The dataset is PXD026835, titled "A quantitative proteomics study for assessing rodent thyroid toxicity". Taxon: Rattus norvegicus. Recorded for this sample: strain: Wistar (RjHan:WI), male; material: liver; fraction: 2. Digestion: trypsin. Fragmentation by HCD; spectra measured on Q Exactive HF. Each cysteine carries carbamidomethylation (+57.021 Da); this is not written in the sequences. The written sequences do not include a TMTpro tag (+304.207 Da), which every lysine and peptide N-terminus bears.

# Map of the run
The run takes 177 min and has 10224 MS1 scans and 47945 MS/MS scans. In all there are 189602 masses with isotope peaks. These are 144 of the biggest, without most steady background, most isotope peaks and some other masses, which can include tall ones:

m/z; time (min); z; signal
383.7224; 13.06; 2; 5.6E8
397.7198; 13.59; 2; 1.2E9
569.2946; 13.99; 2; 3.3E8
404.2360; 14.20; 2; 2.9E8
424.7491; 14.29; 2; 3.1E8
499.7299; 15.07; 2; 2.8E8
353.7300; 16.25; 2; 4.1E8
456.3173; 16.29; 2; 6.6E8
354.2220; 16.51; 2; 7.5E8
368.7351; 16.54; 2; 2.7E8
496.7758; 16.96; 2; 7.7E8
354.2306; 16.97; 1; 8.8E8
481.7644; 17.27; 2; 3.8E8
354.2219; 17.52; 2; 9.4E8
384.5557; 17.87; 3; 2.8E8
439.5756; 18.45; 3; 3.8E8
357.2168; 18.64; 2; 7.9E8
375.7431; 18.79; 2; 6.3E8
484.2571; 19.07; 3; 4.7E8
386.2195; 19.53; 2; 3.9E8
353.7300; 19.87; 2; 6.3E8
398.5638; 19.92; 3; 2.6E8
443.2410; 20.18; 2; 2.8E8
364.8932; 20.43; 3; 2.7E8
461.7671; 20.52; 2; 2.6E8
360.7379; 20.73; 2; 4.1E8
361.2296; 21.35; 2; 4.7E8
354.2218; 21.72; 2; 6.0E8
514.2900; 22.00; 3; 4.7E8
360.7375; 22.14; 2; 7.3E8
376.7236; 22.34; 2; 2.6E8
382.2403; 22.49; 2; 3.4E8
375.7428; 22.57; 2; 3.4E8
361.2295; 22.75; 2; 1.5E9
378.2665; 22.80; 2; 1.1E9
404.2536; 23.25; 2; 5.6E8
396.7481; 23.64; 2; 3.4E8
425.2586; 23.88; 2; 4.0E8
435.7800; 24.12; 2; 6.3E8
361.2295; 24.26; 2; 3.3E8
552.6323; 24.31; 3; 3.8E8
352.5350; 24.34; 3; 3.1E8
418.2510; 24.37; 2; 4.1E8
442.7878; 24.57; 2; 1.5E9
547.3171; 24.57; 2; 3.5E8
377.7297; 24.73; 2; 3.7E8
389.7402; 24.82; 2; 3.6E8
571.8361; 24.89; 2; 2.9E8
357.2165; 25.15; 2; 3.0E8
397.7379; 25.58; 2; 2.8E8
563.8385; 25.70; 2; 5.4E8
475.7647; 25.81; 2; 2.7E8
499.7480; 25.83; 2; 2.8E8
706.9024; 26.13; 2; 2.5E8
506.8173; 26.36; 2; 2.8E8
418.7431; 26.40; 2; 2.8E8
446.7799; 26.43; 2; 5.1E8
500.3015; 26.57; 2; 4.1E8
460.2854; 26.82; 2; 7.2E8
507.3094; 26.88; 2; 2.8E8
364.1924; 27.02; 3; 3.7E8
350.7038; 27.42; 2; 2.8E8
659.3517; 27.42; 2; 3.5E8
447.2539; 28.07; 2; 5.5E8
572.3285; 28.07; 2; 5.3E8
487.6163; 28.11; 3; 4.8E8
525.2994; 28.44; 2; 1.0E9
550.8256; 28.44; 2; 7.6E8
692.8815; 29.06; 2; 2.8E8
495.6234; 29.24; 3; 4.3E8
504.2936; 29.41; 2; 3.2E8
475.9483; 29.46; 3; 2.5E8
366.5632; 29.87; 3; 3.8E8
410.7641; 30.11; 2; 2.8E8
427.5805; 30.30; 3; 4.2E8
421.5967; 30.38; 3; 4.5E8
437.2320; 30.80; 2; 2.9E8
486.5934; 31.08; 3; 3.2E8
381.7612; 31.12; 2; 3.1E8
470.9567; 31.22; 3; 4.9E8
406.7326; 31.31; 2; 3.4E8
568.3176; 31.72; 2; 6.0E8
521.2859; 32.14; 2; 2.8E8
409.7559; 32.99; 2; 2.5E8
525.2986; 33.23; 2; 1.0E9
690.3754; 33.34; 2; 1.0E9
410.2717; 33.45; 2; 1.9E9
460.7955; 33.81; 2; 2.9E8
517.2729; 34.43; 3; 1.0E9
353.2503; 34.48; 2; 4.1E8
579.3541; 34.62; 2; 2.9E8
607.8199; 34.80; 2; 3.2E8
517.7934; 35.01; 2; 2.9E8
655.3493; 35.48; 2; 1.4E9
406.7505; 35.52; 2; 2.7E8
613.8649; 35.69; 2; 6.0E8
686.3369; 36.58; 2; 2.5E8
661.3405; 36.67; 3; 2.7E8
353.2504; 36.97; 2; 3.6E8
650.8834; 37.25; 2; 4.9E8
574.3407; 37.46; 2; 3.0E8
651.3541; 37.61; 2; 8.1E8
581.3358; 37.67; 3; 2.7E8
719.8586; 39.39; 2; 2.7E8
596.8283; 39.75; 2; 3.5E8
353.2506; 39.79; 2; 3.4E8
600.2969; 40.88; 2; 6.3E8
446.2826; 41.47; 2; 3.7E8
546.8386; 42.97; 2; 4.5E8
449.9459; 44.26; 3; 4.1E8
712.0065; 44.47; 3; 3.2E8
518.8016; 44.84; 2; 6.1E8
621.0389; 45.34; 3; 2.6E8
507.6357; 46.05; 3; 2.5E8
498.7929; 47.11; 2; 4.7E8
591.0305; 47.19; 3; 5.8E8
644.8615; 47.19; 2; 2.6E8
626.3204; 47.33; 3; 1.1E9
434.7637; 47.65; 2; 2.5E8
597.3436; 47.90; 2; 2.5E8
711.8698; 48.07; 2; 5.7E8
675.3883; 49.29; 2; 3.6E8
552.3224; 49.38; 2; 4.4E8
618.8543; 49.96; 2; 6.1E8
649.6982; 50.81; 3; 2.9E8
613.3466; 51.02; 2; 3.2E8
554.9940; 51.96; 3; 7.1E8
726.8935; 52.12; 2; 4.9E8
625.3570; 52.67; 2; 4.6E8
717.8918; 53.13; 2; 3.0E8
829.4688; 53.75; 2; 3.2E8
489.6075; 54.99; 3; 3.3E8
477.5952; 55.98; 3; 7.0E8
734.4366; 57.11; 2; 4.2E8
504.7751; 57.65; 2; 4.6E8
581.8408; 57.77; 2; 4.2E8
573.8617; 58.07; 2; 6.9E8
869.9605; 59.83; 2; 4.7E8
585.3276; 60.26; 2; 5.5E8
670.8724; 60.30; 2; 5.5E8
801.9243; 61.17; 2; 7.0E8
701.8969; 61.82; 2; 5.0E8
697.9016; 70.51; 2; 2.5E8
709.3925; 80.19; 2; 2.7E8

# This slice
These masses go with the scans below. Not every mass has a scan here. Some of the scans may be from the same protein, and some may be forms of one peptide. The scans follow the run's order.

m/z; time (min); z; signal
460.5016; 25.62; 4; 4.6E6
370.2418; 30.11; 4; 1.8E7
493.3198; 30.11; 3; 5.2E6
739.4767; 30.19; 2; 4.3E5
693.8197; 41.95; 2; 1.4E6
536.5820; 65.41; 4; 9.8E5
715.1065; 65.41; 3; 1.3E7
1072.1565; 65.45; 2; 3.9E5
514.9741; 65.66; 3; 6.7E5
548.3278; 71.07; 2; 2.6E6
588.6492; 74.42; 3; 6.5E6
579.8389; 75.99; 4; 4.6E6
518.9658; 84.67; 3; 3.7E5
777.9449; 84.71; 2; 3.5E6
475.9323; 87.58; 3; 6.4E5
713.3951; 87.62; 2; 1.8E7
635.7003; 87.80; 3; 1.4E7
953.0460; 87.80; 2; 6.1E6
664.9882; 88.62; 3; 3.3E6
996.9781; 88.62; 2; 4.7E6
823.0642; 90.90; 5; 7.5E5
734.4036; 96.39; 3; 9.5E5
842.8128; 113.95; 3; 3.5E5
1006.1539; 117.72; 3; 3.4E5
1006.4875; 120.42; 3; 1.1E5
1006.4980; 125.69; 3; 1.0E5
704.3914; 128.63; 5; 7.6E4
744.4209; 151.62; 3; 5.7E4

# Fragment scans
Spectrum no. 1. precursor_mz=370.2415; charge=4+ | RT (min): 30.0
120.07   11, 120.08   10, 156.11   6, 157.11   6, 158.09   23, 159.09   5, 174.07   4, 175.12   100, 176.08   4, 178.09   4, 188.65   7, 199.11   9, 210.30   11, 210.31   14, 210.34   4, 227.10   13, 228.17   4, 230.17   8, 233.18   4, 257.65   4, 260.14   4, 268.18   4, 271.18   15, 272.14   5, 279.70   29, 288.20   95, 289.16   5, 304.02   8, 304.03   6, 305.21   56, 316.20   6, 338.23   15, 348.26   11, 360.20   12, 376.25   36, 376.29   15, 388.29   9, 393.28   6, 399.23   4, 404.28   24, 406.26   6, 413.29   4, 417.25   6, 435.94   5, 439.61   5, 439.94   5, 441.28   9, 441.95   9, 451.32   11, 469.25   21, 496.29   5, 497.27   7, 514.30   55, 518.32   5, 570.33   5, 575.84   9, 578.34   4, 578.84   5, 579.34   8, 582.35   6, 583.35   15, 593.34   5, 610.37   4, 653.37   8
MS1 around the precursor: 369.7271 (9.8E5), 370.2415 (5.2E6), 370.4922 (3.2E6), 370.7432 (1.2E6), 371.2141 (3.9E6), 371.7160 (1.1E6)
Annotation:
mz,ion
175.12,y1
288.20,y2
305.21,cleaved tag
514.30,y4
376.25,b1
158.09,y1-NH3
271.18,y2-NH3
227.10,int PE
348.26,a1
199.11,int PE-CO
653.37,y5-NH3
497.27,y4-NH3
417.25,y3
157.11,y1-H2O
496.29,y4-H2O
399.23,y3-H2O
257.65,y4++
Likeliest peptide: AKRPELR [high, 99%]

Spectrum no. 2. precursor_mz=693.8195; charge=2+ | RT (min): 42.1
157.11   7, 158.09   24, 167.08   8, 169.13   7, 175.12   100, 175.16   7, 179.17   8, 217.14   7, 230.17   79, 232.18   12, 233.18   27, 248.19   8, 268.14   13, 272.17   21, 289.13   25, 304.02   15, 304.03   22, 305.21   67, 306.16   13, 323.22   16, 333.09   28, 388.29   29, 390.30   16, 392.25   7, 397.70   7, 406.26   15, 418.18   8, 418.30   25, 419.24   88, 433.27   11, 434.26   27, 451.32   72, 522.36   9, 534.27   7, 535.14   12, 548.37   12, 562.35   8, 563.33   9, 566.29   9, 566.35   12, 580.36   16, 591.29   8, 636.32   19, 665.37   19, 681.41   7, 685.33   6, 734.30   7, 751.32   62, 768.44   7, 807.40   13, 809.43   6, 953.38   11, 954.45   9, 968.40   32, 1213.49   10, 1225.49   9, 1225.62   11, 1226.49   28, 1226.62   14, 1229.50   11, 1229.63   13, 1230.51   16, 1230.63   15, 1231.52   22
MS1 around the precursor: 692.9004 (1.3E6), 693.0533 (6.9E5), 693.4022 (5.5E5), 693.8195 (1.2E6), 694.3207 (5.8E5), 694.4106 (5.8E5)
Annotation:
mz,ion
175.12,y1
419.24,y3
305.21,cleaved tag
751.32,y6
968.40,b6
333.09,int DCG
434.26,b1
289.13,y2-NH3
158.09,y1-NH3
636.32,b3
406.26,a1
306.16,y2
953.38,y8
591.29,y5
157.11,y1-H2O
734.30,y6-NH3
534.27,y4
Likeliest peptide: ESDCGDIMR [high, 99%]

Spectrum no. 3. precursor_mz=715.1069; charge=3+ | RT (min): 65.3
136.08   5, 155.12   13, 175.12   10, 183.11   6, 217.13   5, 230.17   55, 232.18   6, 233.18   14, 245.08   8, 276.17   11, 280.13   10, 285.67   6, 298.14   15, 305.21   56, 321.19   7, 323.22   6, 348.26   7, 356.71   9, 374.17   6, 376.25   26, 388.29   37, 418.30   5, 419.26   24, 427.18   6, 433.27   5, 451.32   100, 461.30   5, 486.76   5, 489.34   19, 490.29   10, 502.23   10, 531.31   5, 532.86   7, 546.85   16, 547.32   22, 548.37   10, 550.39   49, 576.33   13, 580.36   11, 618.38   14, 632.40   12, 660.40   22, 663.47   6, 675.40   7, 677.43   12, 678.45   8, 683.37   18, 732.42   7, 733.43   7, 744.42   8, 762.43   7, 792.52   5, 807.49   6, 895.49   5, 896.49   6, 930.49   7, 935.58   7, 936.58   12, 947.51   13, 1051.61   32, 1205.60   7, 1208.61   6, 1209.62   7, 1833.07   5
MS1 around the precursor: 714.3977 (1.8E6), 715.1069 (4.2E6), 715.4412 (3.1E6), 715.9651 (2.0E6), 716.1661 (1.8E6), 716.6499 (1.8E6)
Annotation:
mz,ion
451.32,y1
305.21,cleaved tag
550.39,y2
1051.61,y6
419.26,b1
547.32,b3
660.40,b4
546.85,b5++
677.43,int KPF
632.40,a4
490.29,b2
502.23,int PFEQ
678.45,y3
733.43,b8++
807.49,y4
374.17,int PFE
Likeliest peptide: NAGLKPFEQVK [high, 99%]

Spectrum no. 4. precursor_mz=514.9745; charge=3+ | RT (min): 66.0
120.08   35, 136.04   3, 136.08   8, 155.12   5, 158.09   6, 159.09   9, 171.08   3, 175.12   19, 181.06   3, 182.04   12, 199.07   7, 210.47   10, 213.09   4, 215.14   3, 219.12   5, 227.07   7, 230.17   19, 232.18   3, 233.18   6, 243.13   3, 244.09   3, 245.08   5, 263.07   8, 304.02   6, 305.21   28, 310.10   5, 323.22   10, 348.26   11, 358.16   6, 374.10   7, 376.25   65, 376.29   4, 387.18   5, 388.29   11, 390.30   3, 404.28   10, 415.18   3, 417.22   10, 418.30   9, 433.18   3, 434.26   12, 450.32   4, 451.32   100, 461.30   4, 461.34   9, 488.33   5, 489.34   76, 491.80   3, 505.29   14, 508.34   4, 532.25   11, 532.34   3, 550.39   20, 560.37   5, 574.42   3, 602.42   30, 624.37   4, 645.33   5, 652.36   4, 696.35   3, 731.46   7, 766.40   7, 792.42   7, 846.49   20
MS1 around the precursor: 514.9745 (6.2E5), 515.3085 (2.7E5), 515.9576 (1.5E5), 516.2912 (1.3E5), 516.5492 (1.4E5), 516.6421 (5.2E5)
Annotation:
mz,ion
451.32,y1
489.34,b2
376.25,b1
602.42,b3
305.21,cleaved tag
846.49,b5
550.39,y2
348.26,a1
461.34,a2
263.07,int DM[+15.9949]
731.46,b4
227.07,int ED-H2O
358.16,int LED
245.08,int ED
215.14,int LE-CO
574.42,a3
243.13,int LE
Likeliest peptide: AILEDM[+15.9949]VK [high, 99%]

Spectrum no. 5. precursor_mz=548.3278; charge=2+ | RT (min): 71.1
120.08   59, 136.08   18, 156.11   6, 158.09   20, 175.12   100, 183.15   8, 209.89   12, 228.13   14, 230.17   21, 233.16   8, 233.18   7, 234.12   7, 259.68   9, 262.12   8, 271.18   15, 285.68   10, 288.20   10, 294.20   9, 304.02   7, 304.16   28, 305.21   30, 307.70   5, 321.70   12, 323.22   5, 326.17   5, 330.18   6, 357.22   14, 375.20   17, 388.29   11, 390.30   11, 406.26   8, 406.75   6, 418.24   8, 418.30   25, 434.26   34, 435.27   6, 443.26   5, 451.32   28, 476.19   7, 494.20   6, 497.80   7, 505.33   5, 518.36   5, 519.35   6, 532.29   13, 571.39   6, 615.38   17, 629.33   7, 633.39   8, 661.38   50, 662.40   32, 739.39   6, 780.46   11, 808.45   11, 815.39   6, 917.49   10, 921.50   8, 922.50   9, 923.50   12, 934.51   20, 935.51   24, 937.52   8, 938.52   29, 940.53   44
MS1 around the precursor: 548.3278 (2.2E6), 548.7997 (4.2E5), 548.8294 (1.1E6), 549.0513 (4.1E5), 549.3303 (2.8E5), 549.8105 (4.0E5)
Annotation: no ion series assigned
Likeliest peptide: no confident match

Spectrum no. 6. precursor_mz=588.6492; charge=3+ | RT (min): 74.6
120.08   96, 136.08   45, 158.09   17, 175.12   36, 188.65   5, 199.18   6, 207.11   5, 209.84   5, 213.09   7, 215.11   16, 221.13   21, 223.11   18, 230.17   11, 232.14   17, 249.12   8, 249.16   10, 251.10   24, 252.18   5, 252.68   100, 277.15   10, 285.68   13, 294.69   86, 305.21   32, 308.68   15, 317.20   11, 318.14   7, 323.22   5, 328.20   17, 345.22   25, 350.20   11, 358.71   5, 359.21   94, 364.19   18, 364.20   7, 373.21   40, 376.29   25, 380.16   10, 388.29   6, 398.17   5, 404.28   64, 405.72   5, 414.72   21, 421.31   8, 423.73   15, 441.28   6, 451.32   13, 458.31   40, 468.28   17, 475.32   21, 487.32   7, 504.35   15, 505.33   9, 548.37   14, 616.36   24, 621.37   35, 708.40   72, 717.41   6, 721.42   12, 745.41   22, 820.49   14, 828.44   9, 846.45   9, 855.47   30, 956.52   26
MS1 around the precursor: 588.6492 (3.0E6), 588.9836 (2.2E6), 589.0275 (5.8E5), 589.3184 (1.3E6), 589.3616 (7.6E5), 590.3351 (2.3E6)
Annotation: no ion series assigned
Likeliest peptide: not identified

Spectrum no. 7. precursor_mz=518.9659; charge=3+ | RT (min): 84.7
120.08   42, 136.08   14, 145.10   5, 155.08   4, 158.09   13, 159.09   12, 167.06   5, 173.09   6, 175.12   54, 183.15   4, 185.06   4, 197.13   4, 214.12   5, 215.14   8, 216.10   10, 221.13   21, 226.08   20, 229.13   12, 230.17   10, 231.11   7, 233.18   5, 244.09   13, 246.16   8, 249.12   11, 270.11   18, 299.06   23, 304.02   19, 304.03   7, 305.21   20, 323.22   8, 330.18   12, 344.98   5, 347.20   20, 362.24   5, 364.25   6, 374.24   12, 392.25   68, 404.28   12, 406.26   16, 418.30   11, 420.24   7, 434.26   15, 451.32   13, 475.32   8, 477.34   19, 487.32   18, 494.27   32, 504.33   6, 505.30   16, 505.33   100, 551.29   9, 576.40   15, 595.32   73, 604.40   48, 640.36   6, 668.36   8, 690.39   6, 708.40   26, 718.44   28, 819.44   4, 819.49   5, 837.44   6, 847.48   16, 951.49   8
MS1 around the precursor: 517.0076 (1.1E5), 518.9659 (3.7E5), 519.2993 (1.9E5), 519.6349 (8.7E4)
Annotation:
mz,ion
505.33,b2
595.32,y5
392.25,b1
175.12,y1
604.40,b3
120.08,immonium F
494.27,y4
718.44,b4
708.40,y6
221.13,int TF-CO
305.21,cleaved tag
347.20,y3
226.08,int NE-H2O
477.34,a2
487.32,b2-H2O
847.48,b5
576.40,a3
158.09,y1-NH3
244.09,int NE
330.18,y3-NH3
229.13,y2-NH3
249.12,int TF
216.10,int NE-CO
246.16,y2
215.14,int LT
951.49,y8
231.11,int TF-H2O
364.25,a1
690.39,y6-H2O
173.09,int TA
837.44,y7
819.49,a5
145.10,int TA-CO
214.12,int VN
197.13,int LT-H2O
819.44,y7-H2O
155.08,int TA-H2O
Likeliest peptide: SLVNELTFTAR [high, 99%]

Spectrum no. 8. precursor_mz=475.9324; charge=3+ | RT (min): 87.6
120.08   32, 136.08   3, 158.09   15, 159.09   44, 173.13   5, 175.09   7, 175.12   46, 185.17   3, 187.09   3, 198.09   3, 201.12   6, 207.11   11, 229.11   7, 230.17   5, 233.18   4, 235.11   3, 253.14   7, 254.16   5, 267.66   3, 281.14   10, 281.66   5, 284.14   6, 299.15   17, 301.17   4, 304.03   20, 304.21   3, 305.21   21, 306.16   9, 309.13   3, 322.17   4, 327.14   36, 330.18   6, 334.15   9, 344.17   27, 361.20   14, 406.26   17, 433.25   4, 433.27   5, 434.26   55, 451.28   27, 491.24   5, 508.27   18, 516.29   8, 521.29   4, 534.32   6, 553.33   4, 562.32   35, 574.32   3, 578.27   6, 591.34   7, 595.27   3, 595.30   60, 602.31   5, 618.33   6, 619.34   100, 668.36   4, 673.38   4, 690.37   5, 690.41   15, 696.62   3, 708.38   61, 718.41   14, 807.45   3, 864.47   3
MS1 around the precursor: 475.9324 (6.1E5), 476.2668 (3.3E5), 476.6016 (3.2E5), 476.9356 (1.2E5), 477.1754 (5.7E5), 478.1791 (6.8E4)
Annotation:
mz,ion
619.34,b3
708.38,y5
595.30,y4
434.26,b1
175.12,y1
159.09,immonium W
562.32,b2
120.08,immonium F
344.17,y2-NH3
305.21,cleaved tag
508.27,y3
406.26,a1
690.41,a4
158.09,y1-NH3
361.20,y2
718.41,b4
207.11,int SF-CO
334.15,int FW
306.16,int FW-CO
591.34,a3
534.32,a2
578.27,y4-NH3
201.12,int LS
690.37,y5-H2O
173.13,int LS-CO
602.31,b3-NH3
491.24,y3-NH3
864.47,y7
807.45,y6
235.11,int SF
Likeliest peptide: EQGVLSFWR [high, 99%]

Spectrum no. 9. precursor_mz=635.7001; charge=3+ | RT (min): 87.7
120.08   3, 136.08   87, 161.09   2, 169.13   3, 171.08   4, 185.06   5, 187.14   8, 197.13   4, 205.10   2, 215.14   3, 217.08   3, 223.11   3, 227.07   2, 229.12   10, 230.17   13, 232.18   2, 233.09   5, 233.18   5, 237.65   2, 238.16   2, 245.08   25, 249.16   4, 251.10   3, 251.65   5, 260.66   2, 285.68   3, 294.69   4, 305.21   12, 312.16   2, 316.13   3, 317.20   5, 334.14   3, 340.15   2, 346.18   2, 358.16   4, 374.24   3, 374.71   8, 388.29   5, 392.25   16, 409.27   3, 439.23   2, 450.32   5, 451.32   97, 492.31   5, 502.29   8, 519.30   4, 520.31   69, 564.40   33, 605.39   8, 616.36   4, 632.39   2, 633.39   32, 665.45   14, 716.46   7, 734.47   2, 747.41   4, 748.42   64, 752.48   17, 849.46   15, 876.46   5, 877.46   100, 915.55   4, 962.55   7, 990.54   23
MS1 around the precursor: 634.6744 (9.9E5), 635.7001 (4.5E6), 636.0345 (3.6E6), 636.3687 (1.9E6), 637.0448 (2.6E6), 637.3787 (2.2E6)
Annotation:
mz,ion
877.46,b5
451.32,y1
136.08,immonium Y
520.31,b2
748.42,b4
564.40,y2
633.39,b3
245.08,int DE
990.54,b6
752.48,y4
392.25,b1
849.46,a5
665.45,y3
305.21,cleaved tag
229.12,int ID
187.14,int TI-CO
502.29,b2-H2O
605.39,a3
962.55,a6
492.31,a2
233.09,int YS-H2O
358.16,int IDE
915.55,y5
616.36,b3-NH3
197.13,int TI-H2O
223.11,int YS-CO
215.14,int TI
217.08,int DE-CO
251.10,int YS
340.15,int IDE-H2O
227.07,int DE-H2O
734.47,y4-H2O
Likeliest peptide: SQIDELYSTIK [high, 99%]

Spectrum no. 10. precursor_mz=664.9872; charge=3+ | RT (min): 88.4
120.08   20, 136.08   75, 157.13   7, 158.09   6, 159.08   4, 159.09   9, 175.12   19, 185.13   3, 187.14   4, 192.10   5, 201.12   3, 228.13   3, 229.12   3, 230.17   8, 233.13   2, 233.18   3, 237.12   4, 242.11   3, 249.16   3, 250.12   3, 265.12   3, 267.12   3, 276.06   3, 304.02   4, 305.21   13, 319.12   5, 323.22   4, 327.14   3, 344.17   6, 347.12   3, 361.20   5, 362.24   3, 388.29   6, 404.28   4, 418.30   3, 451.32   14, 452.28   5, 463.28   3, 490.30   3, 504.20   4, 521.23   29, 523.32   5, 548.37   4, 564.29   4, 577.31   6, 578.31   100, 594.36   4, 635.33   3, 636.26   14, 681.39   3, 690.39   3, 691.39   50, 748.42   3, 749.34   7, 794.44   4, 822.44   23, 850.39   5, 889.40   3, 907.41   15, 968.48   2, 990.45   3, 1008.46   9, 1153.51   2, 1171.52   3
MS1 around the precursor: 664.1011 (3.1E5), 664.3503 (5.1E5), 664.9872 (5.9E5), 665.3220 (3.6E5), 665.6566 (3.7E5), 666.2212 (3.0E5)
Annotation:
mz,ion
578.31,b3
136.08,immonium Y
691.39,b4
521.23,y3
822.44,b5
175.12,y1
907.41,y7
636.26,y4
305.21,cleaved tag
1008.46,y8
159.09,immonium W
749.34,y5
158.09,y1-NH3
344.17,y2-NH3
319.12,int CW-CO
850.39,y6
361.20,y2
504.20,y3-NH3
159.08,int TG
794.44,a5
237.12,int YT-CO
889.40,y7-H2O
1171.52,y9
362.24,b1
463.28,b2
265.12,int YT
276.06,int DC
201.12,int DI-CO
990.45,y8-H2O
229.12,int DI
347.12,int CW
1153.51,y9-H2O
Likeliest peptide: GTDIMYTGTLDCWR [high, 99%]

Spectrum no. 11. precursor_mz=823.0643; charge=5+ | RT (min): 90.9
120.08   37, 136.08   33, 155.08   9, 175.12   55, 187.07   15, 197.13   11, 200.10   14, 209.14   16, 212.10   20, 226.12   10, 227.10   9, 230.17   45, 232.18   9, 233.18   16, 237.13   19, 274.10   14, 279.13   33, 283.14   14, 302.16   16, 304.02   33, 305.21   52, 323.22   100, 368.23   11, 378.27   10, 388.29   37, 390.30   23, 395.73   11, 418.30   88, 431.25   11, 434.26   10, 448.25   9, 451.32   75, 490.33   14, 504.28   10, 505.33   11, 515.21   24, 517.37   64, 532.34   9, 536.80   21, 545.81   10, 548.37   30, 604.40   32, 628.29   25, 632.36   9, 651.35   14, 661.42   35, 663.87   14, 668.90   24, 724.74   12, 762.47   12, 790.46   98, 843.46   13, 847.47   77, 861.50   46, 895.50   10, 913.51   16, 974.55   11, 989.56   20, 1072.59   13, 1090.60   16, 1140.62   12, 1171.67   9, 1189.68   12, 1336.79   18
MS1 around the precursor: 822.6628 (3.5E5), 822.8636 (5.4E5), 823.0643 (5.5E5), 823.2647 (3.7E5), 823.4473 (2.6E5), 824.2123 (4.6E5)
Annotation: no ion series assigned
Likeliest peptide: not identified

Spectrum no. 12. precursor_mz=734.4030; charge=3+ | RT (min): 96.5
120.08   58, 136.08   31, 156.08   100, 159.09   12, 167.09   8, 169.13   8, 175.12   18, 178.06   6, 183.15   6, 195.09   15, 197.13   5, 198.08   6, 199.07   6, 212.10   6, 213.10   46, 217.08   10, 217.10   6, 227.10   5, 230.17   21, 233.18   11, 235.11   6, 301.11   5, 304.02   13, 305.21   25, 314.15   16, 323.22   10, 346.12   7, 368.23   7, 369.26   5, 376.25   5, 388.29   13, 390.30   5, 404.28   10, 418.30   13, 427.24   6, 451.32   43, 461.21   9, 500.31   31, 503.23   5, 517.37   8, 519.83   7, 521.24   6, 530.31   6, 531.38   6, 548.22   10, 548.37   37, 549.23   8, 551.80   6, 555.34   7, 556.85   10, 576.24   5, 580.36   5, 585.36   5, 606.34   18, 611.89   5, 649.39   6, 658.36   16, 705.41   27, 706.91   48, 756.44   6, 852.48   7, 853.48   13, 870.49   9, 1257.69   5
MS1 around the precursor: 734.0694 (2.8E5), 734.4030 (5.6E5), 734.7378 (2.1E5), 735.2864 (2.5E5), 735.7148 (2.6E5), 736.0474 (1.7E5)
Annotation: no ion series assigned
Likeliest peptide: none found

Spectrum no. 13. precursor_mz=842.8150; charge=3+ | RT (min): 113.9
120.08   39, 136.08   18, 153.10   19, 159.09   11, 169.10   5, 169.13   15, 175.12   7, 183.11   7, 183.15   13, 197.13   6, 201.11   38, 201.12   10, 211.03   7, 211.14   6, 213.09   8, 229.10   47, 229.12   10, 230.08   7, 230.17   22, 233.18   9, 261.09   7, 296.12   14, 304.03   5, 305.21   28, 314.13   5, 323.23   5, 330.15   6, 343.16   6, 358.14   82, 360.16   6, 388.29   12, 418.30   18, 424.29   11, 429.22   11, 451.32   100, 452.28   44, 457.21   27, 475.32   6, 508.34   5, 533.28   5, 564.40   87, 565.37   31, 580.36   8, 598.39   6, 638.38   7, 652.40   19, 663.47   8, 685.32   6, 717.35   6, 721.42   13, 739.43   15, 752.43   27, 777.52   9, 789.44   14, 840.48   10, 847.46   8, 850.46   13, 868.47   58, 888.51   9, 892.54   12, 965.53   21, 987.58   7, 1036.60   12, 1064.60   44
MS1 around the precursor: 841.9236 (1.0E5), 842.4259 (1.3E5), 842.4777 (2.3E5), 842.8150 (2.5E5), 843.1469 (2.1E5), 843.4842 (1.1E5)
Annotation:
mz,ion
451.32,y1
564.40,y2
358.14,int PME
868.47,b5
229.10,int PM
452.28,b1
1064.60,b7
120.08,immonium F
201.11,int PM-CO
565.37,b2
305.21,cleaved tag
457.21,int VPME
965.53,b6
652.40,b3
739.43,b4
169.13,int PV-CO
296.12,int SEP-H2O
850.46,b5-H2O
721.42,b4-H2O
1036.60,a7
892.54,y5
424.29,a1
201.12,int IS
229.12,int EV
840.48,a5
777.52,y4
663.47,y3
261.09,int ME
183.11,int IS-H2O
230.08,int DN
343.16,int IDN
360.16,int MEV
197.13,int PV
685.32,int PMEVID
314.13,int SEP
Likeliest peptide: FISSEPVPMEVIDNVIK with an M+1 precursor [high, 99%]

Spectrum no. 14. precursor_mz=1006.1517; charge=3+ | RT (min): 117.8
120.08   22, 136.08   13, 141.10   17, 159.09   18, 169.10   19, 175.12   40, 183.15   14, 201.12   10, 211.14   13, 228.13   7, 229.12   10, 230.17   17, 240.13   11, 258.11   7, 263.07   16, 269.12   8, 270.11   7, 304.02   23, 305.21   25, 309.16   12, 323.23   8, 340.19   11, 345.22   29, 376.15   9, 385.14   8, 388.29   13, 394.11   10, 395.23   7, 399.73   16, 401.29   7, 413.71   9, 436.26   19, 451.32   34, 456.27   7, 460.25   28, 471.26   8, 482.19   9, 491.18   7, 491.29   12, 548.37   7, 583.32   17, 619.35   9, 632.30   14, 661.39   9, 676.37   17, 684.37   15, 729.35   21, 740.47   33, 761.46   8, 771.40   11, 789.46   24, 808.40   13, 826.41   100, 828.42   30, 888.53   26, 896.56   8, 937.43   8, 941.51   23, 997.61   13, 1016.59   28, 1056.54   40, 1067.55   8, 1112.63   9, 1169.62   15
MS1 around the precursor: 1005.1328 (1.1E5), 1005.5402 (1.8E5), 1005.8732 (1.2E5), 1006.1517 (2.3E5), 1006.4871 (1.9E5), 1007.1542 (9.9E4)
Annotation:
mz,ion
826.41,y8
1056.54,b7
175.12,y1
828.42,b5
345.22,y3
460.25,y4
305.21,cleaved tag
941.51,b6
120.08,immonium F
729.35,y7
436.26,b1
583.32,b2
263.07,int DM[+15.9949]
1169.62,b8
684.37,b3
632.30,y6
808.40,y8-H2O
771.40,b4
394.11,int MDM[+15.9949]
201.12,int ID-CO
229.12,int ID
482.19,int PPGDD
413.71,y8++
385.14,int PGDD
1067.55,y10
937.43,y9-NH3
270.11,int PGD
Likeliest peptide: MFTSGIDLMDM[+15.9949]ASDILQPPGDDVAR with an M+1 precursor [low, 55%] / MFTSGIDLM[+15.9949]DMASDILQPPGDDVAR with an M+1 precursor [low, 40%]
These differ only in where the modification sits.

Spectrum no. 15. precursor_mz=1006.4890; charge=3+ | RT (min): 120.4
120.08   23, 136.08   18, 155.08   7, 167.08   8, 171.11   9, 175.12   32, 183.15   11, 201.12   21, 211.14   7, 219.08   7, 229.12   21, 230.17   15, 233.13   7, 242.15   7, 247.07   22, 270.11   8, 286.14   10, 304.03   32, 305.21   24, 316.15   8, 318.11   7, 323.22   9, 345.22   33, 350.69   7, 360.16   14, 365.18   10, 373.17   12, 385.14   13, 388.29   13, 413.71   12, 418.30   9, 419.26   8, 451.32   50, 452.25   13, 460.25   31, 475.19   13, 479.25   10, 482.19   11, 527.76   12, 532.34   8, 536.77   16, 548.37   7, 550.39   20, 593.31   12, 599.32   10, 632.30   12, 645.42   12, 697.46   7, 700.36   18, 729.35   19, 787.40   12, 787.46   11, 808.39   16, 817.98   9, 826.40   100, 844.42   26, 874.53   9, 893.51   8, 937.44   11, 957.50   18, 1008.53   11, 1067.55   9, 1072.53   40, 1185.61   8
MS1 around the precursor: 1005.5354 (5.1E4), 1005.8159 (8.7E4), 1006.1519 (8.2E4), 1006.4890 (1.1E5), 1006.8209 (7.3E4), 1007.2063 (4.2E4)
Annotation:
mz,ion
826.40,y8
1072.53,b7
345.22,y3
175.12,y1
460.25,y4
844.42,b5
305.21,cleaved tag
120.08,immonium F
247.07,int MD
229.12,int ID
201.12,int ID-CO
729.35,y7
957.50,b6
700.36,b3
808.39,y8-H2O
360.16,int DLM
385.14,int PGDD
452.25,b1
475.19,int DLMD
787.40,b4
373.17,int SGID
632.30,y6
413.71,y8++
482.19,int PPGDD
937.44,y9-NH3
1008.53,b7-CH4SO
286.14,int GID
365.18,y7++
599.32,b2
1067.55,y10
171.11,int GI
893.51,b6-CH4SO
316.15,int SDI
1185.61,b8
270.11,int PGD
219.08,int MD-CO
242.15,int LQ
318.11,int DMA
155.08,int PG
Likeliest peptide: M[+15.9949]FTSGIDLMDMASDILQPPGDDVAR with an M+2 precursor [high, 99%]

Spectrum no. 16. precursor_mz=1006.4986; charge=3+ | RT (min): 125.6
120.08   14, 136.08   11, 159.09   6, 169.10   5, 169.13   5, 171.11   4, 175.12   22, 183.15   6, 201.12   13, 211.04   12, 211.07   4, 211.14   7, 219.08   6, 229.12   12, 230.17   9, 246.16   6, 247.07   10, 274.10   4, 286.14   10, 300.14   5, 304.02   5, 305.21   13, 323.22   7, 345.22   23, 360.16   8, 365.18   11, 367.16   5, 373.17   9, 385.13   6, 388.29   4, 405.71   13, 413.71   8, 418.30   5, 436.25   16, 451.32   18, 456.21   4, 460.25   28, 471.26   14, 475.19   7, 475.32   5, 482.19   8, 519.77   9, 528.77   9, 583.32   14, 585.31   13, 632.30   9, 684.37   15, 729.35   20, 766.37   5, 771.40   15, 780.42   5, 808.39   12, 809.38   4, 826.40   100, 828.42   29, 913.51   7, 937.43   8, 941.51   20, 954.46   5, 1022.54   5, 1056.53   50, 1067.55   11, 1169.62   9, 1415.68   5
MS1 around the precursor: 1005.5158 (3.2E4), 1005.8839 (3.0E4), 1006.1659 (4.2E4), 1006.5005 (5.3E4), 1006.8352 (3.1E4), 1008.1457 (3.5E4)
Annotation:
mz,ion
826.40,y8
1056.53,b7
828.42,b5
460.25,y4
345.22,y3
175.12,y1
729.35,y7
941.51,b6
436.25,b1
684.37,b3
771.40,b4
120.08,immonium F
583.32,b2
305.21,cleaved tag
201.12,int ID-CO
229.12,int ID
808.39,y8-H2O
365.18,y7++
1067.55,y10
247.07,int MD
286.14,int GID
1169.62,b8
373.17,int SGID
632.30,y6
360.16,int DLM
413.71,y8++
937.43,y9-NH3
482.19,int PPGDD
475.19,int DLMD
913.51,a6
219.08,int M[+15.9949]A
385.13,int PGDD
246.16,y2
954.46,y9
367.16,int PPGD
1415.68,b10
171.11,int GI
274.10,int ASD
809.38,y8-NH3
Likeliest peptide: MFTSGIDLMDM[+15.9949]ASDILQPPGDDVAR with an M+2 precursor [fairly high, 85%] / MFTSGIDLM[+15.9949]DMASDILQPPGDDVAR with an M+2 precursor [very low, 5%]
These differ only in where the modification sits.

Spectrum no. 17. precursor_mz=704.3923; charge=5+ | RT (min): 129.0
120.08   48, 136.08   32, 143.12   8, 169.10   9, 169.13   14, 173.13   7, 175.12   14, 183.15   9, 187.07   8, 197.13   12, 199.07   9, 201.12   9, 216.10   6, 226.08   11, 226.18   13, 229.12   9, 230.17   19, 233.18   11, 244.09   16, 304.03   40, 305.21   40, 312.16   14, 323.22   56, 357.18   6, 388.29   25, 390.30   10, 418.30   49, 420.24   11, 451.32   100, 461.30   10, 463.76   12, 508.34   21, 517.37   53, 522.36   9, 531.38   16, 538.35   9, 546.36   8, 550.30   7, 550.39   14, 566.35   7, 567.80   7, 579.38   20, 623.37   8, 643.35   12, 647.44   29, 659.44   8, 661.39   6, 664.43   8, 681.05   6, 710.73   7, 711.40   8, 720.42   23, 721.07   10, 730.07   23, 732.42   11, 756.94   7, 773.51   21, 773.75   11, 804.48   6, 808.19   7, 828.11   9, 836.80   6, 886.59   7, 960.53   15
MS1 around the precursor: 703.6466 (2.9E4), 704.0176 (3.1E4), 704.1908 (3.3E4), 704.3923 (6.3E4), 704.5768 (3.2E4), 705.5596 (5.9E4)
Annotation: no ion series assigned
Likeliest peptide: no confident match

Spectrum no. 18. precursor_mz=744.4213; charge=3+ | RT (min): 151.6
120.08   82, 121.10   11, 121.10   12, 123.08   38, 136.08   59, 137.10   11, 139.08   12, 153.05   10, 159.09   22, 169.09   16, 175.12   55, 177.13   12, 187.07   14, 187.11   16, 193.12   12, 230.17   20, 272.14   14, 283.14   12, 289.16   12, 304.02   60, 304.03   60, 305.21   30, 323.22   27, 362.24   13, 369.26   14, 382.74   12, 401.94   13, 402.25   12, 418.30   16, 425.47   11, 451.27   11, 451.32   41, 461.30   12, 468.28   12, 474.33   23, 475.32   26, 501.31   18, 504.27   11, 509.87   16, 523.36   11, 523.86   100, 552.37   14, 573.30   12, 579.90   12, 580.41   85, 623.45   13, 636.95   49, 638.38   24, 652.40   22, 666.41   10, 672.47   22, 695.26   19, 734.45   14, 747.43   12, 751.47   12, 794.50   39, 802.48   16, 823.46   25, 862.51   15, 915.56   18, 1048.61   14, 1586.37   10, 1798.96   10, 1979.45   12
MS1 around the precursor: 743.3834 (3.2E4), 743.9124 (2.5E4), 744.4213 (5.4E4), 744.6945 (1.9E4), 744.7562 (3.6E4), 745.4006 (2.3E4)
Annotation:
mz,ion
120.08,immonium F
136.08,immonium Y
175.12,y1
305.21,cleaved tag
475.32,b2
823.46,b5
638.38,b3
862.51,y7
734.45,y6
1048.61,y9
362.24,b1
451.27,y3
Likeliest peptide: GLYQGFNVSVQGIIIYR [high, 99%]

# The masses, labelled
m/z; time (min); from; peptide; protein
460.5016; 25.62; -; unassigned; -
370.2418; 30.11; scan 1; AKRPELR; Acsl1 (or a close relative)
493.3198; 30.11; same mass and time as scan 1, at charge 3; AKRPELR; Acsl1 (or a close relative)
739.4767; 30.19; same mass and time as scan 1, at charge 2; AKRPELR; Acsl1 (or a close relative)
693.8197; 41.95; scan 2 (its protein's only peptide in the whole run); ESDCGDIMR; Sat2 (rests on one peptide)
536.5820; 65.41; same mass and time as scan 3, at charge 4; NAGLKPFEQVK; Acsl1
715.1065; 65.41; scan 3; NAGLKPFEQVK; Acsl1
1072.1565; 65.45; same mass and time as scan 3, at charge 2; NAGLKPFEQVK; Acsl1
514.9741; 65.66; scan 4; AILEDM[+15.9949]VK; Acsl1
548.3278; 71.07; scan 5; unassigned; -
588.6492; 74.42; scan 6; unassigned; -
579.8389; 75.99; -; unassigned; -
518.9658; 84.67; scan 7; SLVNELTFTAR; Ech1
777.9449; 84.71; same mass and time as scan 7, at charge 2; SLVNELTFTAR; Ech1
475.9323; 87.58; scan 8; EQGVLSFWR; Slc25a5
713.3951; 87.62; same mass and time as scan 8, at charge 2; EQGVLSFWR; Slc25a5
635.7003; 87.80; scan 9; SQIDELYSTIK; Acsl1
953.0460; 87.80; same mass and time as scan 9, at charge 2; SQIDELYSTIK; Acsl1
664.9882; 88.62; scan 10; GTDIMYTGTLDCWR; Slc25a5
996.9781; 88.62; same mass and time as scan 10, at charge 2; GTDIMYTGTLDCWR; Slc25a5
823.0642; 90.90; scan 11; unassigned; -
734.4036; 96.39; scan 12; unassigned; -
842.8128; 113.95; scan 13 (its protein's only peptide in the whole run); FISSEPVPMEVIDNVIK with an M+1 precursor; Iyd (rests on one peptide)
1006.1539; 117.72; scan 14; MFTSGIDLMDM[+15.9949]ASDILQPPGDDVAR with an M+1 precursor (site uncertain); Ech1
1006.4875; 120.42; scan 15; M[+15.9949]FTSGIDLMDMASDILQPPGDDVAR with an M+2 precursor; Ech1
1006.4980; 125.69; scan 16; MFTSGIDLMDM[+15.9949]ASDILQPPGDDVAR with an M+2 precursor (site uncertain); Ech1
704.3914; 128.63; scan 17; unassigned; -
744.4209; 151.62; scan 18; GLYQGFNVSVQGIIIYR; Slc25a5

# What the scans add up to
- Scans 1, 3, 4 and 9: 4 peptides of Long-chain-fatty-acid--CoA ligase 1 (Acsl1, P18163). These scans cover residues 634-641, 645-655, 677-683 and 688-698 of its 699 residues. 1 of the peptides could also come from a close relative.
- Scans 7, 14, 15 and 16: 2 peptides of Delta(3,5)-Delta(2,4)-dienoyl-CoA isomerase, mitochondrial (Ech1, Q62651). These scans cover residues 112-136 and 219-229 of its 327 residues.
- Scans 8, 10 and 18: 3 peptides of ADP/ATP translocase 2 (Slc25a5, Q09073). These scans cover residues 64-72, 172-188 and 246-259 of its 298 residues.